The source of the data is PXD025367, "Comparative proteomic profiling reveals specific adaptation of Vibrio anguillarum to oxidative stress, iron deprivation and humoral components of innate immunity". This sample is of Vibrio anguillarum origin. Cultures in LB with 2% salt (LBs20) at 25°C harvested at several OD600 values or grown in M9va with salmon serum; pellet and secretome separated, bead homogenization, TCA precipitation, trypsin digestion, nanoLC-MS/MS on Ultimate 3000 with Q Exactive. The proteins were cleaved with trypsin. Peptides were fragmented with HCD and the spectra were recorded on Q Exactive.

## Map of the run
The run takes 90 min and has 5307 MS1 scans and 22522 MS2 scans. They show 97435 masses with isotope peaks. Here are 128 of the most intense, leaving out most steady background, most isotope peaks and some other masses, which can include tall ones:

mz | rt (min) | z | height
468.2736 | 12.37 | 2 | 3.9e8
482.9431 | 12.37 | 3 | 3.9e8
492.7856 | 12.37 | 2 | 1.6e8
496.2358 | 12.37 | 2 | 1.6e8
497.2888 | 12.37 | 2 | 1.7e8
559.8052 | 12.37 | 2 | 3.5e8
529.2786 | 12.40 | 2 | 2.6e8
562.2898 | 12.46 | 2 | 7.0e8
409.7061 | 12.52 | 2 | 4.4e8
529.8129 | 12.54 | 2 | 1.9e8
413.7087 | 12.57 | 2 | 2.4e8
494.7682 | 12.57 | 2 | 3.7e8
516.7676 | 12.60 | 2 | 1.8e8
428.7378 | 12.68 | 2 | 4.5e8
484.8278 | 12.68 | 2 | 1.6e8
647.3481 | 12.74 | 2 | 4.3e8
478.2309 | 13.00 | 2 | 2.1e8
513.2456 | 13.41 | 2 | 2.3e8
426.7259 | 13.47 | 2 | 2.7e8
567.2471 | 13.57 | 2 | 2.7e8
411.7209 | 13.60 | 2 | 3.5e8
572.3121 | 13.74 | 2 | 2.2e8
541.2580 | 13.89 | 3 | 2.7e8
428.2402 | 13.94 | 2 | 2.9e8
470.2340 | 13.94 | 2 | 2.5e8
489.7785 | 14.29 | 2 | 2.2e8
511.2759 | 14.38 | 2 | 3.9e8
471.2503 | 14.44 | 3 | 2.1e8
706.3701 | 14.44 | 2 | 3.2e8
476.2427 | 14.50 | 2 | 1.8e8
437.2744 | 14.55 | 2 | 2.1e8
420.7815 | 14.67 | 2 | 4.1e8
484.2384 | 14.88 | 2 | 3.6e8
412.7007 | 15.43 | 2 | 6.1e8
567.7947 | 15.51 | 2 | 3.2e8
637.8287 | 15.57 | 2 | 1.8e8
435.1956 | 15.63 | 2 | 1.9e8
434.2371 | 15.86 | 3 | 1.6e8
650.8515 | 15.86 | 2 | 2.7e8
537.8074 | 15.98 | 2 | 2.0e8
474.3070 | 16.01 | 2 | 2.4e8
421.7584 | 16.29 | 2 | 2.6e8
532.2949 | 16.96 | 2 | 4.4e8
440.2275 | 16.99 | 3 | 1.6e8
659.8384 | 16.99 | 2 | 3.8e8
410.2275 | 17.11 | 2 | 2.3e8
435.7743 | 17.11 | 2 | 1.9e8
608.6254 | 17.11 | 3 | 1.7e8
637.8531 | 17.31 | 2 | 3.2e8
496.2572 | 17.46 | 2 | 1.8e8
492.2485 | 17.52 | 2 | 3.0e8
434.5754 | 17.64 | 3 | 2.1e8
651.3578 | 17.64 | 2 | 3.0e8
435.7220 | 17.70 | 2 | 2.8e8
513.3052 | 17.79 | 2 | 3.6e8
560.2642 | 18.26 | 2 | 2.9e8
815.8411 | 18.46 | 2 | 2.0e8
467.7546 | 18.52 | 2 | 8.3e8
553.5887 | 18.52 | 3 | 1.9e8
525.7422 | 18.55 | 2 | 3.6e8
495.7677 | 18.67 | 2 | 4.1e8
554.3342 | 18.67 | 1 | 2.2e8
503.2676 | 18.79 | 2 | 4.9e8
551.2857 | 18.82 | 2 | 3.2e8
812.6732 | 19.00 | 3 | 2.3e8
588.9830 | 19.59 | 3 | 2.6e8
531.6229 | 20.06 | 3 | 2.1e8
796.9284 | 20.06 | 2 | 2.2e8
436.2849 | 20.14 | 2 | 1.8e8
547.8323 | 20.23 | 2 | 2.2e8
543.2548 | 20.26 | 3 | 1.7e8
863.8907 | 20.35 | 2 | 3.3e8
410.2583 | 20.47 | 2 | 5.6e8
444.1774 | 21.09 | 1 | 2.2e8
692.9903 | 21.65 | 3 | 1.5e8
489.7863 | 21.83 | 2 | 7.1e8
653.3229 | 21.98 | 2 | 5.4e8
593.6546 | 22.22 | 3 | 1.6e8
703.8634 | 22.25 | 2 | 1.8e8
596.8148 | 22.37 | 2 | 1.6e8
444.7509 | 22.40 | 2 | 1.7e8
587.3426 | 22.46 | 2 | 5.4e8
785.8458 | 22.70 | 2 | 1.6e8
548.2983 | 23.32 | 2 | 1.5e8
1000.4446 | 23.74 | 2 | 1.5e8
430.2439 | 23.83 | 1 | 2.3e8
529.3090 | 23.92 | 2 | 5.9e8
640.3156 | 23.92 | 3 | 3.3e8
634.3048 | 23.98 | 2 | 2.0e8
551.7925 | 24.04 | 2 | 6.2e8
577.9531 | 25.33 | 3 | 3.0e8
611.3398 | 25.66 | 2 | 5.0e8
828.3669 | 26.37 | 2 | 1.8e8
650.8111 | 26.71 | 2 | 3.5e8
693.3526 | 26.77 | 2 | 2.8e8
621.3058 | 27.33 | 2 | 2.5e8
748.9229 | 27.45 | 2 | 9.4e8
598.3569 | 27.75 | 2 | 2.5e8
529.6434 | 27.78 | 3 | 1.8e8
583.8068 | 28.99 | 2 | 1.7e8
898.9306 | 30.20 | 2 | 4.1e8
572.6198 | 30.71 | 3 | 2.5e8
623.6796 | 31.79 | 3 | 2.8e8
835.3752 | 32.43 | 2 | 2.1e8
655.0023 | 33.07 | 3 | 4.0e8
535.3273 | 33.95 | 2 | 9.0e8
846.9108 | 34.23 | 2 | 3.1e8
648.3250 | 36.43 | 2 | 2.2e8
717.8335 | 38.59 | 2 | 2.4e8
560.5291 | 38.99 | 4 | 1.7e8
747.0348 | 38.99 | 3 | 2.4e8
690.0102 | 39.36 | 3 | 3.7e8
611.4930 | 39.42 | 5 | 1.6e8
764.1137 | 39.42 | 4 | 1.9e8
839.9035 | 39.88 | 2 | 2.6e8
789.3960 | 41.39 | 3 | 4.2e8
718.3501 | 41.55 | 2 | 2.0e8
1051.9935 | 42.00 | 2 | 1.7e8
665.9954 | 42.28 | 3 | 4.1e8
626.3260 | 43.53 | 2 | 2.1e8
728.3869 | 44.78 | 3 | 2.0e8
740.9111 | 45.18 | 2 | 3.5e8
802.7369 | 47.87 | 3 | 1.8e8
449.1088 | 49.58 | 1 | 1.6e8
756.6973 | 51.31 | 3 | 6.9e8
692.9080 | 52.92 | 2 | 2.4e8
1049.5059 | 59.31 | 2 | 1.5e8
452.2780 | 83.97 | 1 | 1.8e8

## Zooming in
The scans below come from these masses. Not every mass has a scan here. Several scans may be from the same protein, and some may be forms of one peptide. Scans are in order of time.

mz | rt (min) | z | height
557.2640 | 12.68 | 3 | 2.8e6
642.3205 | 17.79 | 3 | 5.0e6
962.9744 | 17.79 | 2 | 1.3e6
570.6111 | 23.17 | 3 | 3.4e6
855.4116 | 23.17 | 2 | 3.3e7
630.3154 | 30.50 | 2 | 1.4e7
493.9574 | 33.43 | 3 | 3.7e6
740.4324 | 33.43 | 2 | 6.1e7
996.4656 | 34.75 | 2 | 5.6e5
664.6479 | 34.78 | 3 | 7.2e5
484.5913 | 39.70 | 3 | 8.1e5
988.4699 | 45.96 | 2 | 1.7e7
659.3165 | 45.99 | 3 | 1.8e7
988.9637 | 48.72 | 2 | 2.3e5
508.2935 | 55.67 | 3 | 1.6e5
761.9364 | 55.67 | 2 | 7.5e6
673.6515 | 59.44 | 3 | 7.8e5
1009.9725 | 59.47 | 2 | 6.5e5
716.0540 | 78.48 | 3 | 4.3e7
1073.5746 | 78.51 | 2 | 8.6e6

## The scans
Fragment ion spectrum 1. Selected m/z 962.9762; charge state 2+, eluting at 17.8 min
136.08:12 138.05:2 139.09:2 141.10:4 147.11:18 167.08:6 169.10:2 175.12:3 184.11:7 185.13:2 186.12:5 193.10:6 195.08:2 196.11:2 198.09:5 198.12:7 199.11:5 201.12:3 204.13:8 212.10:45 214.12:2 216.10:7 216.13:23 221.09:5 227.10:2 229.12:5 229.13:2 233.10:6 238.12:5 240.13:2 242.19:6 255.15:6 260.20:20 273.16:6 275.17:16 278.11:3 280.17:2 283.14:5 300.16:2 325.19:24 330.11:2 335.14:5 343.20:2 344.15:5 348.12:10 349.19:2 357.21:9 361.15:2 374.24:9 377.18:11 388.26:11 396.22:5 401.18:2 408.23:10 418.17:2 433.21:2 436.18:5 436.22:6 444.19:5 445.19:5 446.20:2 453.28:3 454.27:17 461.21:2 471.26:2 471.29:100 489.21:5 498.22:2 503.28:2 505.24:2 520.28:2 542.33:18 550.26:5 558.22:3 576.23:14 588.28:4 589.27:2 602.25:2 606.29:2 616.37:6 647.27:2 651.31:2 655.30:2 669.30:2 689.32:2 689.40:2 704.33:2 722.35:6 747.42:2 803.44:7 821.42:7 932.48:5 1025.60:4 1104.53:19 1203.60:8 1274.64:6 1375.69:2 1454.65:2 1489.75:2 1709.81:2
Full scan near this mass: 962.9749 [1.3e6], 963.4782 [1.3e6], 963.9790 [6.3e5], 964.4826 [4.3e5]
Putative IDs: {"SKGYNTAVGDEGGFAPNLK": "99%"}
Marked peaks: 471.29 y(4); 212.10 int PN; 325.19 int PNL; 216.13 b(2); 260.20 y(2); 1104.53 y(11); 542.33 y(5); 147.11 y(1); 454.27 y(4)-NH3; 136.08 imm Y; 408.23 a(4); 374.24 y(3); 357.21 y(3)-NH3; 1203.60 y(12); 198.12 b(2)-H2O; 184.11 int PN-CO; 216.10 int NT; 803.44 y(8); 821.42 b(8); 193.10 int GY-CO; 436.22 b(4); 722.35 b(7); 273.16 b(3); 242.19 y(2)-H2O; 1274.64 y(13); 255.15 b(3)-H2O; 199.11 b(2)-NH3; 221.09 int GY; 283.14 int APN; 932.48 y(9); 198.09 int NT-H2O; 436.18 int GYNT; 186.12 int KG; 335.14 int GYN; 396.22 int APNL; 550.26 b(5); 141.10 int AP-CO; 453.28 y(4)-H2O; 278.11 int YN; 704.33 b(7)-H2O; 1454.65 b(15); 349.19 int KGY; 651.31 b(6); 1375.69 y(14); 689.40 y(6); 1709.81 y(17); 169.10 int AP

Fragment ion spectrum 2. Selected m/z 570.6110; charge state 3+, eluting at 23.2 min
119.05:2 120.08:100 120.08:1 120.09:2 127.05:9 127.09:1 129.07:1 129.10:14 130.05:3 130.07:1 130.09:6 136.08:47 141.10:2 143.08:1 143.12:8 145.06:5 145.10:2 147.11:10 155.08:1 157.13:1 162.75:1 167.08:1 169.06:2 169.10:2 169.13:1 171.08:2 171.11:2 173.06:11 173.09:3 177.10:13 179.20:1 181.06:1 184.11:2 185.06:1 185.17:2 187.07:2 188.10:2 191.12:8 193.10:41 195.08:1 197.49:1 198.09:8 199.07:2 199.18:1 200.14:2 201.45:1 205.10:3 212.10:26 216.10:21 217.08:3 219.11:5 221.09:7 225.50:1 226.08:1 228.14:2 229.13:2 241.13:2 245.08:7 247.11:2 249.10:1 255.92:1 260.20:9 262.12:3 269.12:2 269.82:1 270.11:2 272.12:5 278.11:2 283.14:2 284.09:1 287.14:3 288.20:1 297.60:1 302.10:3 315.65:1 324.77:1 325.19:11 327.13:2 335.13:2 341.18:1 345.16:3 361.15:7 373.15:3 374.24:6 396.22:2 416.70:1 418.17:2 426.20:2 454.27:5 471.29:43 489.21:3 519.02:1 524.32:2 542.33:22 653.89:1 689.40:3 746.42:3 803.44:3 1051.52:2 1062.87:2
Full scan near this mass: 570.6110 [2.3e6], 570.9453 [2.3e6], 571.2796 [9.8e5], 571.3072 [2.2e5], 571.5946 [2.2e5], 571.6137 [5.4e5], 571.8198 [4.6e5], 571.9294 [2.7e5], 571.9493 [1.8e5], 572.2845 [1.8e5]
Compared with scan 1, the neutral mass is about 215.13 Da lighter. Shared peaks include that scan's y(1), y(2), y(3), y(4), y(5), y(6) and y(8). Shifted by that mass: scan 1's b(4) to 221.09 (b(2) here), b(5) to 335.13 (b(3) here).
Putative IDs: {"GYNTAVGDEGGFAPNLK": "99%"}
Marked peaks: 120.08 imm F; 136.08 imm Y; 471.29 y(4); 193.10 a(2); 212.10 int PN; 542.33 y(5); 216.10 int NT; 129.10 y(1)-H2O; 177.10 int GF-CO; 325.19 int PNL; 173.06 int GD; 147.11 y(1); 260.20 y(2); 191.12 int FA-CO; 143.12 int AV-CO; 198.09 int NT-H2O; 221.09 b(2); 245.08 int DE; 374.24 y(3); 130.09 y(1)-NH3; 219.11 int FA; 272.12 int VGD; 145.06 int GD-CO; 454.27 y(4)-NH3; 287.14 int NTA; 173.09 int TA; 302.10 int GDE; 205.10 int GF; 803.44 y(8); 217.08 int DE-CO; 689.40 y(6); 746.42 y(7); 489.21 b(5)-H2O; 262.12 int GGF; 188.10 int NT-CO; 418.17 b(4)-H2O; 187.07 int EG; 228.14 int NL; 141.10 int AP-CO; 171.11 int AV; 283.14 int APN; 396.22 int APNL; 269.12 int NTA-H2O; 184.11 int PN-CO; 335.13 b(3); 200.14 int NL-CO; 169.06 int EG-H2O; 145.10 int TA-CO; 278.11 int YN; 169.10 int AP; 284.09 int GDE-H2O; 155.08 int TA-H2O

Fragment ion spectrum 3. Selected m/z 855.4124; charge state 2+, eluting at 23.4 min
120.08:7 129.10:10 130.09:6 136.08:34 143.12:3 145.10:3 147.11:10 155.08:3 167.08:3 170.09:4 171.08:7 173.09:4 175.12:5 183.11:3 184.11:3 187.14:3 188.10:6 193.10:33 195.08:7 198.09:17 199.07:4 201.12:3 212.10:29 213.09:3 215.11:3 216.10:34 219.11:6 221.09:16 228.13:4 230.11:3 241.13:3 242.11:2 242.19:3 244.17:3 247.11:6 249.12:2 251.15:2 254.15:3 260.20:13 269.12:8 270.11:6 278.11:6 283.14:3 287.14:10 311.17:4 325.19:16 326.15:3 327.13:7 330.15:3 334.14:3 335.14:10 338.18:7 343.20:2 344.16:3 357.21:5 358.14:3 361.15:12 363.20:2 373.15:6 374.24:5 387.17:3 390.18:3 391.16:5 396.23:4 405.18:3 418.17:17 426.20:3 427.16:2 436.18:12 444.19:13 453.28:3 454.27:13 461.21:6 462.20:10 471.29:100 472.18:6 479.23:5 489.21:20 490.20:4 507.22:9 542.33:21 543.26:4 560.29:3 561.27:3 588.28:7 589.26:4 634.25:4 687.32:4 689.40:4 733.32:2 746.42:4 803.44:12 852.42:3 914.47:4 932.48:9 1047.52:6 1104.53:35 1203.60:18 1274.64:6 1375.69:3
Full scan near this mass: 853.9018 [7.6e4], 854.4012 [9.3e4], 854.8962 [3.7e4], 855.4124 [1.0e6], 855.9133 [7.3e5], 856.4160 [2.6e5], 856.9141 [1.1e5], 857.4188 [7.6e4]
Same neutral mass as scan 2, at another charge and at about the same time. The peaks in common include that scan's y(1), y(2), y(3), y(4), y(5), y(6), y(7) and y(8).
Putative IDs: {"GYNTAVGDEGGFAPNLK": "99%"}
Marked peaks: 471.29 y(4); 1104.53 y(11); 216.10 int NT; 136.08 imm Y; 193.10 a(2); 212.10 int PN; 542.33 y(5); 489.21 b(5)-H2O; 1203.60 y(12); 418.17 b(4)-H2O; 198.09 int NT-H2O; 325.19 int PNL; 221.09 b(2); 260.20 y(2); 454.27 y(4)-NH3; 436.18 b(4); 803.44 y(8); 335.14 b(3); 129.10 y(1)-H2O; 147.11 y(1); 287.14 int NTA; 507.22 b(5); 932.48 y(9); 269.12 int NTA-H2O; 588.28 b(6)-H2O; 120.08 imm F; 219.11 int FA; 1274.64 y(13); 278.11 int YN; 1047.52 y(10); 130.09 y(1)-NH3; 188.10 int NT-CO; 357.21 y(3)-NH3; 374.24 y(3); 391.16 int EGGF; 479.23 a(5); 396.23 int APNL; 589.26 b(6)-NH3; 490.20 b(5)-NH3; 228.13 int NL; 173.09 int TA; 746.42 y(7); 914.47 y(9)-H2O; 689.40 y(6); 145.10 int TA-CO; 283.14 int APN; 453.28 y(4)-H2O; 1375.69 y(14); 155.08 int TA-H2O; 242.19 y(2)-H2O; 184.11 int PN-CO

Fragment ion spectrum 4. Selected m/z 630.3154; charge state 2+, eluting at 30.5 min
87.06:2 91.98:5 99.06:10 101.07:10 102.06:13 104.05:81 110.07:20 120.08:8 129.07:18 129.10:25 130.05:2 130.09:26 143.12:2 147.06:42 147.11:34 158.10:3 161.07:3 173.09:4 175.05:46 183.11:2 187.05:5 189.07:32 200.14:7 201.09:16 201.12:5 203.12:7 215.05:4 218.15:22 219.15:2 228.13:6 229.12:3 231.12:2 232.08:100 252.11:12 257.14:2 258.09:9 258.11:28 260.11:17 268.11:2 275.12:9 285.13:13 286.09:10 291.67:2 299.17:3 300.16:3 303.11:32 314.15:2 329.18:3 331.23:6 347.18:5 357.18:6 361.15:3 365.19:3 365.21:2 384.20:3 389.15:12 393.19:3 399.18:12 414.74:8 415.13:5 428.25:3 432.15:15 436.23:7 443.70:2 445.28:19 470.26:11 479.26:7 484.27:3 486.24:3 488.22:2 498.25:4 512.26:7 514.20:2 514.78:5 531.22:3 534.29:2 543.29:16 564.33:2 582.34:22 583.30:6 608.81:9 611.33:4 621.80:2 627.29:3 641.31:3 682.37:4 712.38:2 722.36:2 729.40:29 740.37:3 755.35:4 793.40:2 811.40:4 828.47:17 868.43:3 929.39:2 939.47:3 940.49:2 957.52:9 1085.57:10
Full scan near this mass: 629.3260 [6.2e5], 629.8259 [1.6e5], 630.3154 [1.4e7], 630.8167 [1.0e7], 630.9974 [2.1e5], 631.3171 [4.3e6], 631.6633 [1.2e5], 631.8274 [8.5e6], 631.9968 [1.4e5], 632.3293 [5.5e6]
Putative IDs: {"[Carbamyl]-MGAEVFHNLAK": "90%"}
Marked peaks: 232.08 b(2); 104.05 imm M; 175.05 b(1); 147.06 a(1); 147.11 y(1); 303.11 b(3); 729.40 y(6); 258.11 int GAE; 130.09 y(1)-NH3; 129.10 y(1)-H2O; 218.15 y(2); 582.34 y(5); 110.07 imm H; 445.28 y(4); 129.07 int GA; 828.47 y(7); 201.09 int AE; 543.29 y(10) 2+; 432.15 b(4); 102.06 imm E; 285.13 int FH; 399.18 b(7)-H2O 2+; 252.11 int HN; 470.26 y(8)-H2O 2+; 1085.57 y(10); 101.07 int GA-CO; 957.52 y(8); 275.12 a(3); 414.74 y(7) 2+; 120.08 imm F; 479.26 y(8) 2+; 200.14 y(2)-H2O; 512.26 int FHNL; 436.23 int HNLA; 331.23 y(3); 357.18 int GAEV; 228.13 int NL; 201.12 y(2)-NH3; 514.78 y(9) 2+; 173.09 int AE-CO; 498.25 int VFHN; 299.17 int NLA; 229.12 int EV; 428.25 y(4)-NH3; 365.19 int HNL; 531.22 b(5); 384.20 int VFH; 300.16 int AEV; 365.21 y(6) 2+; 940.49 y(8)-NH3; 712.38 y(6)-NH3; 257.14 int FH-CO; 291.67 y(5) 2+; 87.06 imm N; 621.80 p-NH3 2+; 929.39 b(8); 534.29 y(10)-H2O 2+

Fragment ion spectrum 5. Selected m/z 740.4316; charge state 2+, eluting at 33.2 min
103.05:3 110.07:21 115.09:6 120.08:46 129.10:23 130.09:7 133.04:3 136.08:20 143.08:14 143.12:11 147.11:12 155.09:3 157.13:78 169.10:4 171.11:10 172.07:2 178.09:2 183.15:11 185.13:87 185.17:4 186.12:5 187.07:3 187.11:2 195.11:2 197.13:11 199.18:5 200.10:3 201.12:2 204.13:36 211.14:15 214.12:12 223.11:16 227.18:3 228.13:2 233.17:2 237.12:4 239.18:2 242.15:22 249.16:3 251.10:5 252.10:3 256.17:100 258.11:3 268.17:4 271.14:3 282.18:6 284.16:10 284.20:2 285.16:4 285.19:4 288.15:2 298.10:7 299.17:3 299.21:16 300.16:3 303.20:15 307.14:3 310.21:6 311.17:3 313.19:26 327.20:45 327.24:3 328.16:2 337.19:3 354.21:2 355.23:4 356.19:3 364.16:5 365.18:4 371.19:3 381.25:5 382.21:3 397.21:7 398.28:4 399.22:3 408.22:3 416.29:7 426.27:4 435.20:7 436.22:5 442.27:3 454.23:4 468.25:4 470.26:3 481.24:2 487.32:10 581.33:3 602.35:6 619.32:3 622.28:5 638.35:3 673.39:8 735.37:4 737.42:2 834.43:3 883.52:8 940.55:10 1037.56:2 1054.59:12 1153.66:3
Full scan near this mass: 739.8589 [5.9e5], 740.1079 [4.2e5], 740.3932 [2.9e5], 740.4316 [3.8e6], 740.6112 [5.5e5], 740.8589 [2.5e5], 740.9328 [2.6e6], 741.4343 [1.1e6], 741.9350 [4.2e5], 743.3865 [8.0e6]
Putative IDs: {"AIAAVNGPIADALVGK": "99%"}
Marked peaks: 256.17 b(3); 185.13 b(2); 157.13 a(2); 327.20 b(4); 204.13 y(2); 129.10 y(1)-H2O; 242.15 int AAV; 299.21 a(4); 303.20 y(3); 211.14 int PI; 143.08 int AA; 214.12 int VN; 1054.59 y(11); 147.11 y(1); 183.15 int PI-CO; 143.12 int AV-CO; 171.11 int AV; 487.32 y(5); 940.55 y(10); 883.52 y(9); 673.39 y(7); 397.21 int PIAD; 416.29 y(4); 130.09 y(1)-NH3; 282.18 int PIA; 602.35 y(6); 115.09 int AA-CO; 186.12 y(2)-H2O; 355.23 int IAAV; 285.16 int AVN; 398.28 y(4)-H2O; 426.27 b(5); 285.19 y(3)-H2O; 468.25 int PIADA; 268.17 int GPI; 300.16 int IAD; 1153.66 y(12); 382.21 int NGPI; 258.11 int ADA; 442.27 y(9) 2+; 371.19 int IADA; 271.14 int VNG; 581.33 int PIADAL; 187.07 int AD; 356.19 int AAVN; 399.22 int DALV; 187.11 y(2)-NH3; 1037.56 y(11)-NH3; 172.07 int NG; 284.20 int ALV

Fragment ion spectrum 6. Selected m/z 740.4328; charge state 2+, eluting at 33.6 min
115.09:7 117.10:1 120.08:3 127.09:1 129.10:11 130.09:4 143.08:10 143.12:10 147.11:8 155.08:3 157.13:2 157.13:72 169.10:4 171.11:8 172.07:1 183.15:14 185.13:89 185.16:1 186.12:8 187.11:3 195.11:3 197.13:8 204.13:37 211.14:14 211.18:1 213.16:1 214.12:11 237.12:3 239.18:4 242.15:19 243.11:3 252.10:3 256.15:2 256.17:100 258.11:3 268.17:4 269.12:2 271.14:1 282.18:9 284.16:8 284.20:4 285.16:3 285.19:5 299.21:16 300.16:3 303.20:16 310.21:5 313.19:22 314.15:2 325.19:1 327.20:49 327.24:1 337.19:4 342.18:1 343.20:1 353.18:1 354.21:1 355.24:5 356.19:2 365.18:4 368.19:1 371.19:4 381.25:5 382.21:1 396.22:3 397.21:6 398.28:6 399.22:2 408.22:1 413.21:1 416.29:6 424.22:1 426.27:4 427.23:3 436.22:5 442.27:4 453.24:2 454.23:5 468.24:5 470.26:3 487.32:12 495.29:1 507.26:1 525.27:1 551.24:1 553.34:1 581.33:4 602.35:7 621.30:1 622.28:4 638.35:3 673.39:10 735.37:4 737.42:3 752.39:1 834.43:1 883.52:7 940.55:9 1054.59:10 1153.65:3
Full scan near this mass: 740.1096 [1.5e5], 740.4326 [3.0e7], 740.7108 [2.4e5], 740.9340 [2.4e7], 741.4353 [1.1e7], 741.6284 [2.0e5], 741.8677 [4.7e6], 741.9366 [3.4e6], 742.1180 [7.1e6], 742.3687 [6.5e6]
Same precursor as scan 5 and at about the same time. The peaks in common include scan 5's y(5), y(6), y(7), y(9), y(9) 2+, y(10), y(11) and y(12).
Putative IDs: {"AIAAVNGPIADALVGK": "99%"}
Marked peaks: 256.17 b(3); 185.13 b(2); 157.13 a(2); 327.20 b(4); 204.13 y(2); 242.15 int AAV; 299.21 a(4); 303.20 y(3); 211.14 int PI; 183.15 int PI-CO; 487.32 y(5); 129.10 y(1)-H2O; 214.12 int VN; 143.08 int AA; 1054.59 y(11); 143.12 int AV-CO; 673.39 y(7); 282.18 int PIA; 940.55 y(10); 171.11 int AV; 186.12 y(2)-H2O; 147.11 y(1); 883.52 y(9); 115.09 int AA-CO; 602.35 y(6); 397.21 int PIAD; 416.29 y(4); 398.28 y(4)-H2O; 355.24 int IAAV; 285.19 y(3)-H2O; 468.24 int PIADA; 268.17 int GPI; 371.19 int IADA; 426.27 b(5); 442.27 y(9) 2+; 284.20 int ALV; 130.09 y(1)-NH3; 581.33 int PIADAL; 285.16 int AVN; 187.11 y(2)-NH3; 300.16 int IAD; 258.11 int ADA; 155.08 int GP; 1153.65 y(12); 399.22 int DALV; 356.19 int AAVN; 269.12 int NGP; 382.21 int NGPI; 172.07 int NG; 271.14 int VNG; 342.18 int AVNG; 185.16 int LV-CO; 368.19 int VNGP; 127.09 int GP-CO; 213.16 int LV

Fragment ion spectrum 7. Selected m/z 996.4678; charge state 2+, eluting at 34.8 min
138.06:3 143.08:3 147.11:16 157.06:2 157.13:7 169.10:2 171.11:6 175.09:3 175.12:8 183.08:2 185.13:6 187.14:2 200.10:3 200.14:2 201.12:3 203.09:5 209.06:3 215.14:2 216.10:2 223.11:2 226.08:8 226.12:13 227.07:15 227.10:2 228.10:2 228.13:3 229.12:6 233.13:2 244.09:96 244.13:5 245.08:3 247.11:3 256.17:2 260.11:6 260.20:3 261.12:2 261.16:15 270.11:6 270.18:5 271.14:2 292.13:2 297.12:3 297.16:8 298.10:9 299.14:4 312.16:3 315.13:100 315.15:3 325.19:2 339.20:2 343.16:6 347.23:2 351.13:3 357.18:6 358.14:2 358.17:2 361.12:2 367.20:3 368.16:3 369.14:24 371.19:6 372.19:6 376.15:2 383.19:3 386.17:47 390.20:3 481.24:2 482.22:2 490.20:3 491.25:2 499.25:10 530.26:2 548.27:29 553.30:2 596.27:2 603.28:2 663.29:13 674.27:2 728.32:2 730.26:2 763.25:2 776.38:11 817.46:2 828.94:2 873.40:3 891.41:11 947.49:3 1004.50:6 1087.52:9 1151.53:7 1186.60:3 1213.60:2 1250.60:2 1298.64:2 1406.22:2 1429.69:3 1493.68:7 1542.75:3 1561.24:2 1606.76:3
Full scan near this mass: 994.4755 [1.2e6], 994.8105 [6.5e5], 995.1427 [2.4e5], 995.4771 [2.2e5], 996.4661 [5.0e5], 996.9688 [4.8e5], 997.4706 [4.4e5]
Putative IDs: {"DQAAIDQVM[Oxidation]IDLDGTENK": "99%"}
Marked peaks: 315.13 b(3); 244.09 b(2); 386.17 b(4); 548.27 y(5); 369.14 b(4)-NH3; 147.11 y(1); 227.07 b(2)-NH3; 261.16 y(2); 663.29 y(6); 776.38 y(7); 891.41 y(8); 499.25 b(5); 1087.52 y(10)-CH4SO; 298.10 b(3)-NH3; 226.08 b(2)-H2O; 1151.53 y(10); 1493.68 y(13); 157.13 int AI-CO; 371.19 int AAID; 372.19 y(3)-H2O; 1004.50 y(9); 185.13 int AI; 229.12 int ID; 343.16 int DQV; 357.18 int IDQ; 244.13 y(2)-NH3; 390.20 y(3); 297.12 b(3)-H2O; 368.16 b(4)-H2O; 490.20 int DQVM[Oxidation]; 1606.76 y(14); 1186.60 y(11)-CH4SO; 143.08 int AA; 247.11 int VM[Oxidation]; 228.13 int QV; 873.40 y(8)-H2O; 201.12 int ID-CO; 200.10 int QA; 271.14 int QAA; 491.25 y(4); 358.17 a(4); 376.15 int M[Oxidation]ID; 216.10 a(2); 1250.60 y(11); 256.17 int AAI; 233.13 int M[Oxidation]I-CO; 261.12 int M[Oxidation]I; 530.26 y(5)-H2O; 481.24 b(5)-H2O; 200.14 int QV-CO; 482.22 b(5)-NH3; 596.27 b(6)-H2O

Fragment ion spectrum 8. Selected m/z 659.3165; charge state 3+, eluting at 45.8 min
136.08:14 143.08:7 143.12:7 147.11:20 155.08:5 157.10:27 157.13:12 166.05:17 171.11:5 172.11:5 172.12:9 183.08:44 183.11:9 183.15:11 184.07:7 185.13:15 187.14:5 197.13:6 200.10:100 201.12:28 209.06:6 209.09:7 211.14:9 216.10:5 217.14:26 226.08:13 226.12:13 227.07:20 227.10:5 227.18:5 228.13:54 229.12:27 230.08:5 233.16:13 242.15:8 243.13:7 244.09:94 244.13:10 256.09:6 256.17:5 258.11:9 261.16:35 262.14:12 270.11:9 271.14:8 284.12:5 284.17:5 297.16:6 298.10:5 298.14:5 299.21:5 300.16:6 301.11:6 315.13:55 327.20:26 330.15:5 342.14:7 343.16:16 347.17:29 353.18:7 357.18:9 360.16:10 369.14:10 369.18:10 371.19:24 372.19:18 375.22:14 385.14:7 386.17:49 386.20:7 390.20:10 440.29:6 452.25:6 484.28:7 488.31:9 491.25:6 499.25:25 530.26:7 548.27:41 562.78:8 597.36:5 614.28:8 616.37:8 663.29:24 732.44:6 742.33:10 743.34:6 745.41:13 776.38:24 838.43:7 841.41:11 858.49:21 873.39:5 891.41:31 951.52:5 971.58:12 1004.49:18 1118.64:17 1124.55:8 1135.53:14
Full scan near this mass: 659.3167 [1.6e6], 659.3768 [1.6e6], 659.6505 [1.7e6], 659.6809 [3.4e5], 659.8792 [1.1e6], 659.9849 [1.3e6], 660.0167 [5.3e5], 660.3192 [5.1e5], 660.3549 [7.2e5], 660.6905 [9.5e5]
Relative to scan 7, the neutral mass is about 15.99 Da lighter. The peaks in common include scan 7's y(2), y(3), y(4), y(5), y(6), y(7), y(8) and y(9). Shifted by that mass: scan 7's y(10) to 1135.53.
Putative IDs: {"DQAAIDQVMIDLDGTENK": "99%"}
Marked peaks: 244.09 b(2); 315.13 b(3); 386.17 b(4); 548.27 y(5); 261.16 y(2); 891.41 y(8); 499.25 b(5); 371.19 int AAID; 663.29 y(6); 776.38 y(7); 147.11 y(1); 227.07 b(2)-NH3; 1004.49 y(9); 372.19 y(3)-H2O; 343.16 int DQV; 1135.53 y(10); 226.08 b(2)-H2O; 841.41 b(8); 369.14 b(4)-NH3; 360.16 int MID; 390.20 y(3); 244.13 y(2)-NH3; 742.33 b(7); 357.18 int IDQ; 271.14 int QAA; 614.28 b(6); 530.26 y(5)-H2O; 491.25 y(4); 300.16 int AID; 216.10 a(2); 873.39 y(8)-H2O; 256.17 int AAI; 298.10 b(3)-NH3
Probable co-eluting peptide: AQFLLEQILDK (2+), giving 200.10 b(2); 262.14 y(2); 347.17 b(3); 375.22 y(3); 488.31 y(4); 616.37 y(5); 745.41 y(6); 858.49 y(7); 971.58 y(8); 1118.64 y(9)

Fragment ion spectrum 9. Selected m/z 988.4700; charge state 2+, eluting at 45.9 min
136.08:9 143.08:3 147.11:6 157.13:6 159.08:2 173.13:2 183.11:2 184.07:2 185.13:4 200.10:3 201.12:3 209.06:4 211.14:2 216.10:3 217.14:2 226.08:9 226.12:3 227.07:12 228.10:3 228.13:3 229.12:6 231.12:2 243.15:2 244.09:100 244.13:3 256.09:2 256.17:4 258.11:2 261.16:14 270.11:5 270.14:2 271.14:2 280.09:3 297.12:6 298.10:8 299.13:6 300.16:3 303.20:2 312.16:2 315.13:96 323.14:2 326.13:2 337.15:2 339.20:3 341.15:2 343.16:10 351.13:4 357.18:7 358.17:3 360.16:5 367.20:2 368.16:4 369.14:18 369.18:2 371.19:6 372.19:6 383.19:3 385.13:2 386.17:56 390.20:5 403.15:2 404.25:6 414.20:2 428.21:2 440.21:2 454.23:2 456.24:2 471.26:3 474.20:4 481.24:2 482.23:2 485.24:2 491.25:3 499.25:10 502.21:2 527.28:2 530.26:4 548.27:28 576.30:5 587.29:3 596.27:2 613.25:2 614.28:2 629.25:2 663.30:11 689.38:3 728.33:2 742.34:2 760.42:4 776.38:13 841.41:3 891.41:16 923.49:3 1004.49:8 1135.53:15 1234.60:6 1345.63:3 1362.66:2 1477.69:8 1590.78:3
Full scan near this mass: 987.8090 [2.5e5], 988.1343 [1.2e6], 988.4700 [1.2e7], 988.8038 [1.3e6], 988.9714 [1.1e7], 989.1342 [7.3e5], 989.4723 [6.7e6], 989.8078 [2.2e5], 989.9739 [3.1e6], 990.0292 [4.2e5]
Same neutral mass as scan 8, at another charge and at about the same time. Recurring here: that scan's y(3), y(4), y(5), y(6), y(7), y(8), y(9) and y(10).
Putative IDs: {"DQAAIDQVMIDLDGTENK": "99%"}
Marked peaks: 244.09 b(2); 315.13 b(3); 386.17 b(4); 548.27 y(5); 369.14 b(4)-NH3; 891.41 y(8); 1135.53 y(10); 261.16 y(2); 776.38 y(7); 227.07 b(2)-NH3; 663.30 y(6); 343.16 int DQV; 499.25 b(5); 226.08 b(2)-H2O; 1004.49 y(9); 298.10 b(3)-NH3; 1477.69 y(13); 357.18 int IDQ; 229.12 int ID; 371.19 int AAID; 372.19 y(3)-H2O; 297.12 b(3)-H2O; 1234.60 y(11); 157.13 int AI-CO; 147.11 y(1); 360.16 int MID; 390.20 y(3); 368.16 b(4)-H2O; 185.13 int AI; 256.17 int AAI; 530.26 y(5)-H2O; 474.20 int DQVM; 300.16 int AID; 491.25 y(4); 1590.78 y(14); 143.08 int AA; 244.13 y(2)-NH3; 216.10 a(2); 841.41 b(8); 1345.63 y(12)-NH3; 358.17 a(4); 200.10 int QA; 471.26 a(5); 201.12 int ID-CO; 228.13 int QV; 428.21 int AIDQ; 271.14 int QAA; 742.34 b(7); 482.23 b(5)-NH3; 1362.66 y(12); 614.28 b(6); 456.24 int IDQV; 481.24 b(5)-H2O; 403.15 int DGTE; 231.12 int VM; 159.08 int GT; 243.15 y(2)-H2O; 596.27 b(6)-H2O

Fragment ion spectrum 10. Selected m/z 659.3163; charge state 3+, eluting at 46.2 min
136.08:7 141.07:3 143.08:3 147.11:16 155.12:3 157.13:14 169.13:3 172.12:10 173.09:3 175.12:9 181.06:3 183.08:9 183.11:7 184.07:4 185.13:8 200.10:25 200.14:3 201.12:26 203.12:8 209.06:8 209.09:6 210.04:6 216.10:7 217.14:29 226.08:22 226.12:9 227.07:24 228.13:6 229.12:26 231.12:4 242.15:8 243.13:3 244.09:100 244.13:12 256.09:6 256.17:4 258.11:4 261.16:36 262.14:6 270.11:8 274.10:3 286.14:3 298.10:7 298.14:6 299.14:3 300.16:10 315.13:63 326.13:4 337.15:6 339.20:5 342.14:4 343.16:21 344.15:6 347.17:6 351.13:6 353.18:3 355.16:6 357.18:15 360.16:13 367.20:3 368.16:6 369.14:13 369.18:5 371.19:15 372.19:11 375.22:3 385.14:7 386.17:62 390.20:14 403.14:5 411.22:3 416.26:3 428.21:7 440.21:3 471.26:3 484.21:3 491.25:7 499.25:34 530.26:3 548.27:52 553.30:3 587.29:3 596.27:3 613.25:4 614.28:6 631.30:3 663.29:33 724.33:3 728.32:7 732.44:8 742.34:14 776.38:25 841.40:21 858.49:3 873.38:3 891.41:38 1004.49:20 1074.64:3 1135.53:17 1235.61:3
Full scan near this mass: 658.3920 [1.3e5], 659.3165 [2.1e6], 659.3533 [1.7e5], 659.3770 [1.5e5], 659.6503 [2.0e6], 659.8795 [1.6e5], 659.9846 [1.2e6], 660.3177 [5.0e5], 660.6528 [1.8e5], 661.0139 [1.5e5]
The same precursor as scan 8 and at about the same time. The peaks in common include that scan's y(3), y(4), y(5), y(6), y(7), y(8), y(9) and y(10).
Putative IDs: {"DQAAIDQVMIDLDGTENK": "99%"}
Marked peaks: 244.09 b(2); 315.13 b(3); 386.17 b(4); 548.27 y(5); 891.41 y(8); 261.16 y(2); 499.25 b(5); 663.29 y(6); 201.12 int ID-CO; 229.12 int ID; 776.38 y(7); 200.10 int QA; 227.07 b(2)-NH3; 226.08 b(2)-H2O; 841.40 b(8); 343.16 int DQV; 1004.49 y(9); 1135.53 y(10); 147.11 y(1); 357.18 int IDQ; 371.19 int AAID; 157.13 int AI-CO; 390.20 y(3); 742.34 b(7); 369.14 b(4)-NH3; 360.16 int MID; 244.13 y(2)-NH3; 372.19 y(3)-H2O; 300.16 int AID; 185.13 int AI; 203.12 int VM-CO; 428.21 int AIDQ; 491.25 y(4); 298.10 b(3)-NH3; 216.10 a(2); 228.13 int QV; 614.28 b(6); 256.09 int DGT-H2O; 344.15 int DLD; 368.16 b(4)-H2O; 403.14 int DGTE; 231.12 int VM; 256.17 int AAI; 530.26 y(5)-H2O; 471.26 a(5); 200.14 int QV-CO; 286.14 int LDG; 143.08 int AA; 596.27 b(6)-H2O; 274.10 int DGT; 724.33 b(7)-H2O

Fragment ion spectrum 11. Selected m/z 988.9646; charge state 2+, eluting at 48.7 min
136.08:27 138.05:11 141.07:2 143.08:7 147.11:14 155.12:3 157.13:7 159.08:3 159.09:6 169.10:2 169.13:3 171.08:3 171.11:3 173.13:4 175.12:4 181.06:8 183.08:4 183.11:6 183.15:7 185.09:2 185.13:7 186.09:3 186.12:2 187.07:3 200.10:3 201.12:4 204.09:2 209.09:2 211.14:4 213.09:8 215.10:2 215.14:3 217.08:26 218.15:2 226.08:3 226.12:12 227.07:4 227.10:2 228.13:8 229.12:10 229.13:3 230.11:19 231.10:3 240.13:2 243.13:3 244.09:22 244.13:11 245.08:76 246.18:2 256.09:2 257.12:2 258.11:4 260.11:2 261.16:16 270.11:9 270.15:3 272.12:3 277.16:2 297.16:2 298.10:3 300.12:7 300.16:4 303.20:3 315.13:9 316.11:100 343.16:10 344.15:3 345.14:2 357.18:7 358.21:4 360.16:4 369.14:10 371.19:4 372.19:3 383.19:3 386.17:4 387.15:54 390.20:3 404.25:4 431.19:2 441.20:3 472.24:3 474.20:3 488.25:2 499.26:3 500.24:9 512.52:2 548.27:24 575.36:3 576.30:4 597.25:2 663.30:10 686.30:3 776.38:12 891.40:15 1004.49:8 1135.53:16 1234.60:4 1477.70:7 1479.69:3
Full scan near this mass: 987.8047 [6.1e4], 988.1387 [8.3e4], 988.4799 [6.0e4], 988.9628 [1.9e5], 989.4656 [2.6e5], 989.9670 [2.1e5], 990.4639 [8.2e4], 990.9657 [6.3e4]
Against scan 8, this peptide measures about 0.99 Da heavier. Recurring here: scan 8's y(2), y(3), y(5), y(6), y(7), y(8), y(9) and y(10). Moved by the same mass: scan 8's b(2) to 245.08, b(3) to 316.11, b(4) to 387.15, b(5) to 500.24.
Putative IDs: {"DQ[Deamidated]AAIDQVMIDLDGTENK": "95%"}
Marked peaks: 316.11 b(3); 245.08 b(2); 387.15 b(4); 217.08 a(2); 548.27 y(5); 244.09 int DQ; 1135.53 y(10); 261.16 y(2); 891.40 y(8); 147.11 y(1); 776.38 y(7); 244.13 y(2)-NH3; 343.16 int DQV; 229.12 int ID; 663.30 y(6); 369.14 b(4)-H2O; 500.24 b(5); 228.13 int QV; 213.09 int TE-H2O; 1004.49 y(9); 185.13 int AI; 157.13 int AI-CO; 1477.70 y(13); 143.08 int AA; 357.18 int IDQ; 371.19 int AAID; 201.12 int ID-CO; 1234.60 y(11); 227.07 b(2)-H2O; 300.16 int AID; 360.16 int MID; 390.20 y(3); 298.10 b(3)-H2O; 231.10 int TE; 159.08 int GT; 472.24 a(5); 372.19 y(3)-H2O; 474.20 int DQVM; 272.12 int Q[Deamidated]AA; 344.15 int DLD; 141.07 int GT-H2O; 597.25 b(6)-H2O; 345.14 int TEN

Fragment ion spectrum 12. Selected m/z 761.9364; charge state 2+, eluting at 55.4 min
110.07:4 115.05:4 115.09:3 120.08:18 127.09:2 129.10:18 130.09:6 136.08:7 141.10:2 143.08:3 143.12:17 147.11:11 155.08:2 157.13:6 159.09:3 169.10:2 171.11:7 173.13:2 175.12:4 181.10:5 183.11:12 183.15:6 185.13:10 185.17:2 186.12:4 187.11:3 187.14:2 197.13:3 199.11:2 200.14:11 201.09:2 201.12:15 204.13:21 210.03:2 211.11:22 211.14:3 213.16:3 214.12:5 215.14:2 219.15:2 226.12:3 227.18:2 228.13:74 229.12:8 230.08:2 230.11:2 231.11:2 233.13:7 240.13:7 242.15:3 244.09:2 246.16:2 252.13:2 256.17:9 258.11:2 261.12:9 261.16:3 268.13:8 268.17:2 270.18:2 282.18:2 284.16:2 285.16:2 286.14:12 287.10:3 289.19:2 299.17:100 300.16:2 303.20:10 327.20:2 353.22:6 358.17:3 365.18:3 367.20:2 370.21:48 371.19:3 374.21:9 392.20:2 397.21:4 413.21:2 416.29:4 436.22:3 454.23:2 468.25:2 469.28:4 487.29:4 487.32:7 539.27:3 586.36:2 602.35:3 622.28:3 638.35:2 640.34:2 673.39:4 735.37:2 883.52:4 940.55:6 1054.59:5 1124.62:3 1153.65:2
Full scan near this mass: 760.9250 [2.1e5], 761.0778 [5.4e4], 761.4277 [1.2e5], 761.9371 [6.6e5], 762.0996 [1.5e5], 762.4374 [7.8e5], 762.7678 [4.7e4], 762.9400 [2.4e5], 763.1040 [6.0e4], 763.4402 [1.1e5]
Against scan 6, this peptide measures about 43.01 Da heavier. Recurring here: scan 6's y(4), y(5), y(6), y(7), y(9), y(10), y(11) and y(12). Moved by the same mass: scan 6's b(2) to 228.13, b(3) to 299.17, b(4) to 370.21, b(5) to 469.28.
Putative IDs: {"[Carbamyl]-AIAAVNGPIADALVGK": "90%"}
Marked peaks: 299.17 b(3); 228.13 b(2); 370.21 b(4); 204.13 y(2); 129.10 y(1)-H2O; 143.12 int AV-CO; 200.14 a(2); 147.11 y(1); 303.20 y(3); 185.13 int IA; 256.17 int IAA; 487.32 y(5); 171.11 int AV; 130.09 y(1)-NH3; 183.15 int PI-CO; 157.13 int IA-CO; 940.55 y(10); 1054.59 y(11); 214.12 int VN; 186.12 y(2)-H2O; 115.05 b(1); 469.28 b(5); 416.29 y(4); 883.52 y(9); 673.39 y(7); 397.21 int PIAD; 211.14 int PI; 242.15 int AAV; 602.35 y(6); 187.11 y(2)-NH3; 143.08 int AA; 213.16 int LV; 371.19 int IADA; 115.09 int AA-CO; 258.11 int ADA; 300.16 int IAD; 185.17 int LV-CO; 468.25 int PIADA; 282.18 int PIA; 155.08 int GP; 640.34 b(7); 127.09 int GP-CO; 285.16 int AVN; 270.18 int LVG; 268.17 int GPI; 1153.65 y(12)

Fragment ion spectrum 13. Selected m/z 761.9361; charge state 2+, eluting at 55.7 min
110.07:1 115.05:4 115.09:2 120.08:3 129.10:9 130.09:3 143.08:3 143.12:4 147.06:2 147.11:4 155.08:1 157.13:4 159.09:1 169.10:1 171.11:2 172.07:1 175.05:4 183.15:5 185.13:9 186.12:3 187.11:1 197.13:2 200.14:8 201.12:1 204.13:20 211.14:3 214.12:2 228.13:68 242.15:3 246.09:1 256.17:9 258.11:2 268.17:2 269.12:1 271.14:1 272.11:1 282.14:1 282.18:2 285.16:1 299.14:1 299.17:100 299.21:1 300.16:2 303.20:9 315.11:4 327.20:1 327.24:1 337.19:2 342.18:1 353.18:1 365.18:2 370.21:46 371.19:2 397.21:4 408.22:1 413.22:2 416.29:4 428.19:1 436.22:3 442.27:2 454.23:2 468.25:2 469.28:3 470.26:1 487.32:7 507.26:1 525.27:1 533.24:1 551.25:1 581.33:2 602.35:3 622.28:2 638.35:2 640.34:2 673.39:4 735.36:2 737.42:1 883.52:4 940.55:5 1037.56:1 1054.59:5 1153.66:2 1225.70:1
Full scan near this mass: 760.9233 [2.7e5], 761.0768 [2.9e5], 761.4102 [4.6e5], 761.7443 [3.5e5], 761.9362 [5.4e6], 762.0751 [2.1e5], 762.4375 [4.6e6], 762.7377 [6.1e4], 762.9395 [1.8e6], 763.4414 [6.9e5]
The same precursor as scan 12 and at about the same time. Recurring here: that scan's y(4), y(5), y(6), y(7), y(9), y(10), y(11) and y(12).
Putative IDs: {"[Carbamyl]-AIAAVNGPIADALVGK": "90%"}
Marked peaks: 299.17 b(3); 228.13 b(2); 370.21 b(4); 204.13 y(2); 303.20 y(3); 256.17 int IAA; 129.10 y(1)-H2O; 185.13 int IA; 200.14 a(2); 487.32 y(5); 1054.59 y(11); 940.55 y(10); 183.15 int PI-CO; 397.21 int PIAD; 147.11 y(1); 673.39 y(7); 115.05 b(1); 883.52 y(9); 416.29 y(4); 143.12 int AV-CO; 157.13 int IA-CO; 186.12 y(2)-H2O; 469.28 b(5); 602.35 y(6); 143.08 int AA; 211.14 int PI; 130.09 y(1)-NH3; 242.15 int AAV; 300.16 int IAD; 171.11 int AV; 214.12 int VN; 581.33 int PIADAL; 640.34 b(7); 468.25 int PIADA; 282.18 int PIA; 442.27 y(9) 2+; 115.09 int AA-CO; 1153.66 y(12); 258.11 int ADA; 371.19 int IADA; 268.17 int GPI; 187.11 y(2)-NH3; 1037.56 y(11)-NH3; 285.16 int AVN; 155.08 int GP; 172.07 int NG; 342.18 int AVNG; 269.12 int NGP; 271.14 int VNG

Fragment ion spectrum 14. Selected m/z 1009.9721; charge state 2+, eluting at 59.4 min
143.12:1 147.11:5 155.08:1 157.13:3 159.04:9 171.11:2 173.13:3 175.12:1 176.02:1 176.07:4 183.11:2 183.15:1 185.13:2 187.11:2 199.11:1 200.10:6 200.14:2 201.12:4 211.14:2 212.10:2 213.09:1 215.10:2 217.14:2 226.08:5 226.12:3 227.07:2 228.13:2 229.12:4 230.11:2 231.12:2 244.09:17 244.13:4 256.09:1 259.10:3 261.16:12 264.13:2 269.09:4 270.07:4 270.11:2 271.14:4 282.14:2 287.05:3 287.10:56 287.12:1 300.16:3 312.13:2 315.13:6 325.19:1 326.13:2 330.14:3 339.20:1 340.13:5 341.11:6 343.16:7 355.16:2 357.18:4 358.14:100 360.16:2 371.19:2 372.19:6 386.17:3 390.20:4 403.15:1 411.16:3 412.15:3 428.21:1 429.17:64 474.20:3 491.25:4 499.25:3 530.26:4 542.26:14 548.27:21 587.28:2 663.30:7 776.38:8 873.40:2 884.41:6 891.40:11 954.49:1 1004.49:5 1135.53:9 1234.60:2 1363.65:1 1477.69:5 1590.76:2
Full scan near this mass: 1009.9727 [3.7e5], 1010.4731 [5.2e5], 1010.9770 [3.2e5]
Compared with scan 8, the neutral mass is about 43.00 Da heavier. Recurring here: scan 8's y(3), y(4), y(5), y(6), y(7), y(8), y(9) and y(10). Moved by the same mass: that scan's b(2) to 287.10, b(3) to 358.14, b(4) to 429.17, b(5) to 542.26, b(8) to 884.41.
Putative IDs: {"[Carbamyl]-DQAAIDQVMIDLDGTENK": "90%"}
Marked peaks: 358.14 b(3); 429.17 b(4); 287.10 b(2); 548.27 y(5); 244.09 int DQ; 542.26 b(5); 261.16 y(2); 891.40 y(8); 1135.53 y(10); 159.04 b(1); 776.38 y(7); 663.30 y(6); 343.16 int DQV; 884.41 b(8); 341.11 b(3)-NH3; 200.10 int QA; 372.19 y(3)-H2O; 340.13 b(3)-H2O; 1004.49 y(9); 1477.69 y(13); 147.11 y(1); 201.12 int ID-CO; 229.12 int ID; 244.13 y(2)-NH3; 357.18 int IDQ; 270.07 b(2)-NH3; 390.20 y(3); 271.14 int QAA; 530.26 y(5)-H2O; 269.09 b(2)-H2O; 491.25 y(4); 411.16 b(4)-H2O; 412.15 b(4)-NH3; 330.14 a(3); 157.13 int AI-CO; 259.10 a(2); 474.20 int DQVM; 300.16 int AID; 1234.60 y(11); 228.13 int QV; 1590.76 y(14); 360.16 int MID; 231.12 int VM; 185.13 int AI; 200.14 int QV-CO; 873.40 y(8)-H2O; 371.19 int AAID; 428.21 int AIDQ; 403.15 int DGTE

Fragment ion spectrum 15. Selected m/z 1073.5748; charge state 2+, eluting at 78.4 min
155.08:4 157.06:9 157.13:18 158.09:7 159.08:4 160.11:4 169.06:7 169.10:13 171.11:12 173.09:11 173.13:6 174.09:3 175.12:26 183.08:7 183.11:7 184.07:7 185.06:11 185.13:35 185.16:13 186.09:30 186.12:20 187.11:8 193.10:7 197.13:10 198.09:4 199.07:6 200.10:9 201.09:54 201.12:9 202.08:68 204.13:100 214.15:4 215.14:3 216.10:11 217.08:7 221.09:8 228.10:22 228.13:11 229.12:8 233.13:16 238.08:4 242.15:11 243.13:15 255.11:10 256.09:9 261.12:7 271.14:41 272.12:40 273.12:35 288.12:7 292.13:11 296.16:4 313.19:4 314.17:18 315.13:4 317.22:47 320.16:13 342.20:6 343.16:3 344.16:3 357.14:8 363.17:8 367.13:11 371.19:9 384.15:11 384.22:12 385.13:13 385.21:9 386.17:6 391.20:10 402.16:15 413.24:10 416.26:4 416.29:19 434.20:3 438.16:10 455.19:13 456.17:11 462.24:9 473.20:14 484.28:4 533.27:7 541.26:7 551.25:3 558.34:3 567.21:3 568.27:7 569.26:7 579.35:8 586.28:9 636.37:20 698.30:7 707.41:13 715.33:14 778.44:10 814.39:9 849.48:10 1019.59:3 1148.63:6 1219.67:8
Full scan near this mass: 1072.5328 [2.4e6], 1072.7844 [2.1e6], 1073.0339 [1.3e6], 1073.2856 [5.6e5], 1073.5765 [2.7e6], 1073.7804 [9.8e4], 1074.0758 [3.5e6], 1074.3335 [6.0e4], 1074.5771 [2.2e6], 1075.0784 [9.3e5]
Putative IDs: {"SNAEALEVIAEAVAAAGYVLGK": "98%"}
Marked peaks: 204.13 y(2); 202.08 b(2); 201.09 int AE; 317.22 y(3); 271.14 int AAAG; 272.12 int AEA; 273.12 b(3); 185.13 int AL; 186.09 int NA; 186.12 y(2)-H2O; 636.37 y(6); 416.29 y(4); 314.17 int EAL; 157.13 int AL-CO; 243.13 int LE; 402.16 b(4); 473.20 b(5); 715.33 b(7); 385.13 b(4)-NH3; 455.19 b(5)-H2O; 320.16 int GYV; 707.41 y(7); 171.11 int AV; 185.06 b(2)-NH3; 456.17 b(5)-NH3; 384.15 b(4)-H2O; 292.13 int AGY; 242.15 int AVA; 173.09 int AE-CO; 849.48 y(9); 391.20 int AGYV; 413.24 int ALEV; 778.44 y(8); 255.11 b(3)-H2O; 385.21 int AEAL; 201.12 int EV-CO; 586.28 b(6); 814.39 b(8); 200.10 int AAG; 256.09 b(3)-NH3; 371.19 int AEAV; 229.12 int EV; 221.09 int GY; 363.17 int AAGY; 579.35 y(5); 1219.67 y(13); 187.11 y(2)-NH3; 158.09 int NA-CO; 569.26 b(6)-NH3; 184.07 b(2)-H2O; 193.10 int GY-CO; 183.08 int AE-H2O; 568.27 b(6)-H2O; 698.30 b(7)-NH3; 342.20 int LEV; 1148.63 y(12); 386.17 int NAEA; 315.13 int NAE; 313.19 int AVAA; 296.16 int EAL-H2O; 174.09 a(2); 215.14 int LE-CO; 1019.59 y(11)

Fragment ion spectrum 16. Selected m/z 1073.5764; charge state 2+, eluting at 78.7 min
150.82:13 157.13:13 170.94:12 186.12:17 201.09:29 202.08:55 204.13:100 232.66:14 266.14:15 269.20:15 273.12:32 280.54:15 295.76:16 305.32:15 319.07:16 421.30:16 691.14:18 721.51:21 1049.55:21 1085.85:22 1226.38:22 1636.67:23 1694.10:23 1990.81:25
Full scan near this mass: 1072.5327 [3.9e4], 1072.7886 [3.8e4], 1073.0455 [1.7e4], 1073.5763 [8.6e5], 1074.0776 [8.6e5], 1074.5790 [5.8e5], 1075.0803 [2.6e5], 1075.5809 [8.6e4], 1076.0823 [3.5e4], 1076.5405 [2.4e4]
The same precursor as scan 15 and at about the same time. Shared peaks include scan 15's b(2), b(3) and y(2).
Putative IDs: {"SNAEALEVIAEAVAAAGYVLGK": "60%", "other": "40%"}
Marked peaks: 204.13 y(2); 202.08 b(2); 273.12 b(3); 186.12 y(2)-H2O

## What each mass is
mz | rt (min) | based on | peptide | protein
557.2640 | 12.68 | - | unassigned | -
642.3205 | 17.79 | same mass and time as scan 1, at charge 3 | SKGYNTAVGDEGGFAPNLK | eno
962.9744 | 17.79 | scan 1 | SKGYNTAVGDEGGFAPNLK | eno
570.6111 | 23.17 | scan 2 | GYNTAVGDEGGFAPNLK | eno
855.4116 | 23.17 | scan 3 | GYNTAVGDEGGFAPNLK | eno
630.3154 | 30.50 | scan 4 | [Carbamyl]-MGAEVFHNLAK | eno
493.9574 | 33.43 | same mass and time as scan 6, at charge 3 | AIAAVNGPIADALVGK | eno
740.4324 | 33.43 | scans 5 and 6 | AIAAVNGPIADALVGK | eno
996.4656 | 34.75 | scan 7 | DQAAIDQVM[Oxidation]IDLDGTENK | eno
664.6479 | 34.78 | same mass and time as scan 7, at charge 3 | DQAAIDQVM[Oxidation]IDLDGTENK | eno
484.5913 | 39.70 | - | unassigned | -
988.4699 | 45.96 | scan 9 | DQAAIDQVMIDLDGTENK | eno
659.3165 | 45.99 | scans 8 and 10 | DQAAIDQVMIDLDGTENK | eno
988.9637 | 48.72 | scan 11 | DQ[Deamidated]AAIDQVMIDLDGTENK | eno
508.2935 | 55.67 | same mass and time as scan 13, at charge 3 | [Carbamyl]-AIAAVNGPIADALVGK | eno
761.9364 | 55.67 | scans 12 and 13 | [Carbamyl]-AIAAVNGPIADALVGK | eno
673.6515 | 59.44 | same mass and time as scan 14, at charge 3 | [Carbamyl]-DQAAIDQVMIDLDGTENK | eno
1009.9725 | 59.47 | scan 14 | [Carbamyl]-DQAAIDQVMIDLDGTENK | eno
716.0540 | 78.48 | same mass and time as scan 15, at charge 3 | SNAEALEVIAEAVAAAGYVLGK | eno
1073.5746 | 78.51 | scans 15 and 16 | SNAEALEVIAEAVAAAGYVLGK | eno

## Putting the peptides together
- Scans 1, 2, 3, 4, 5, 6, 7, 8, 9, 10, 11, 12, 13, 14 and 15: 6 peptides of Enolase (eno, A0A191W6B1). These scans cover residues 67-82, 86-103, 185-195 and 199-239 of its 433 residues. Scan 16 may belong here too.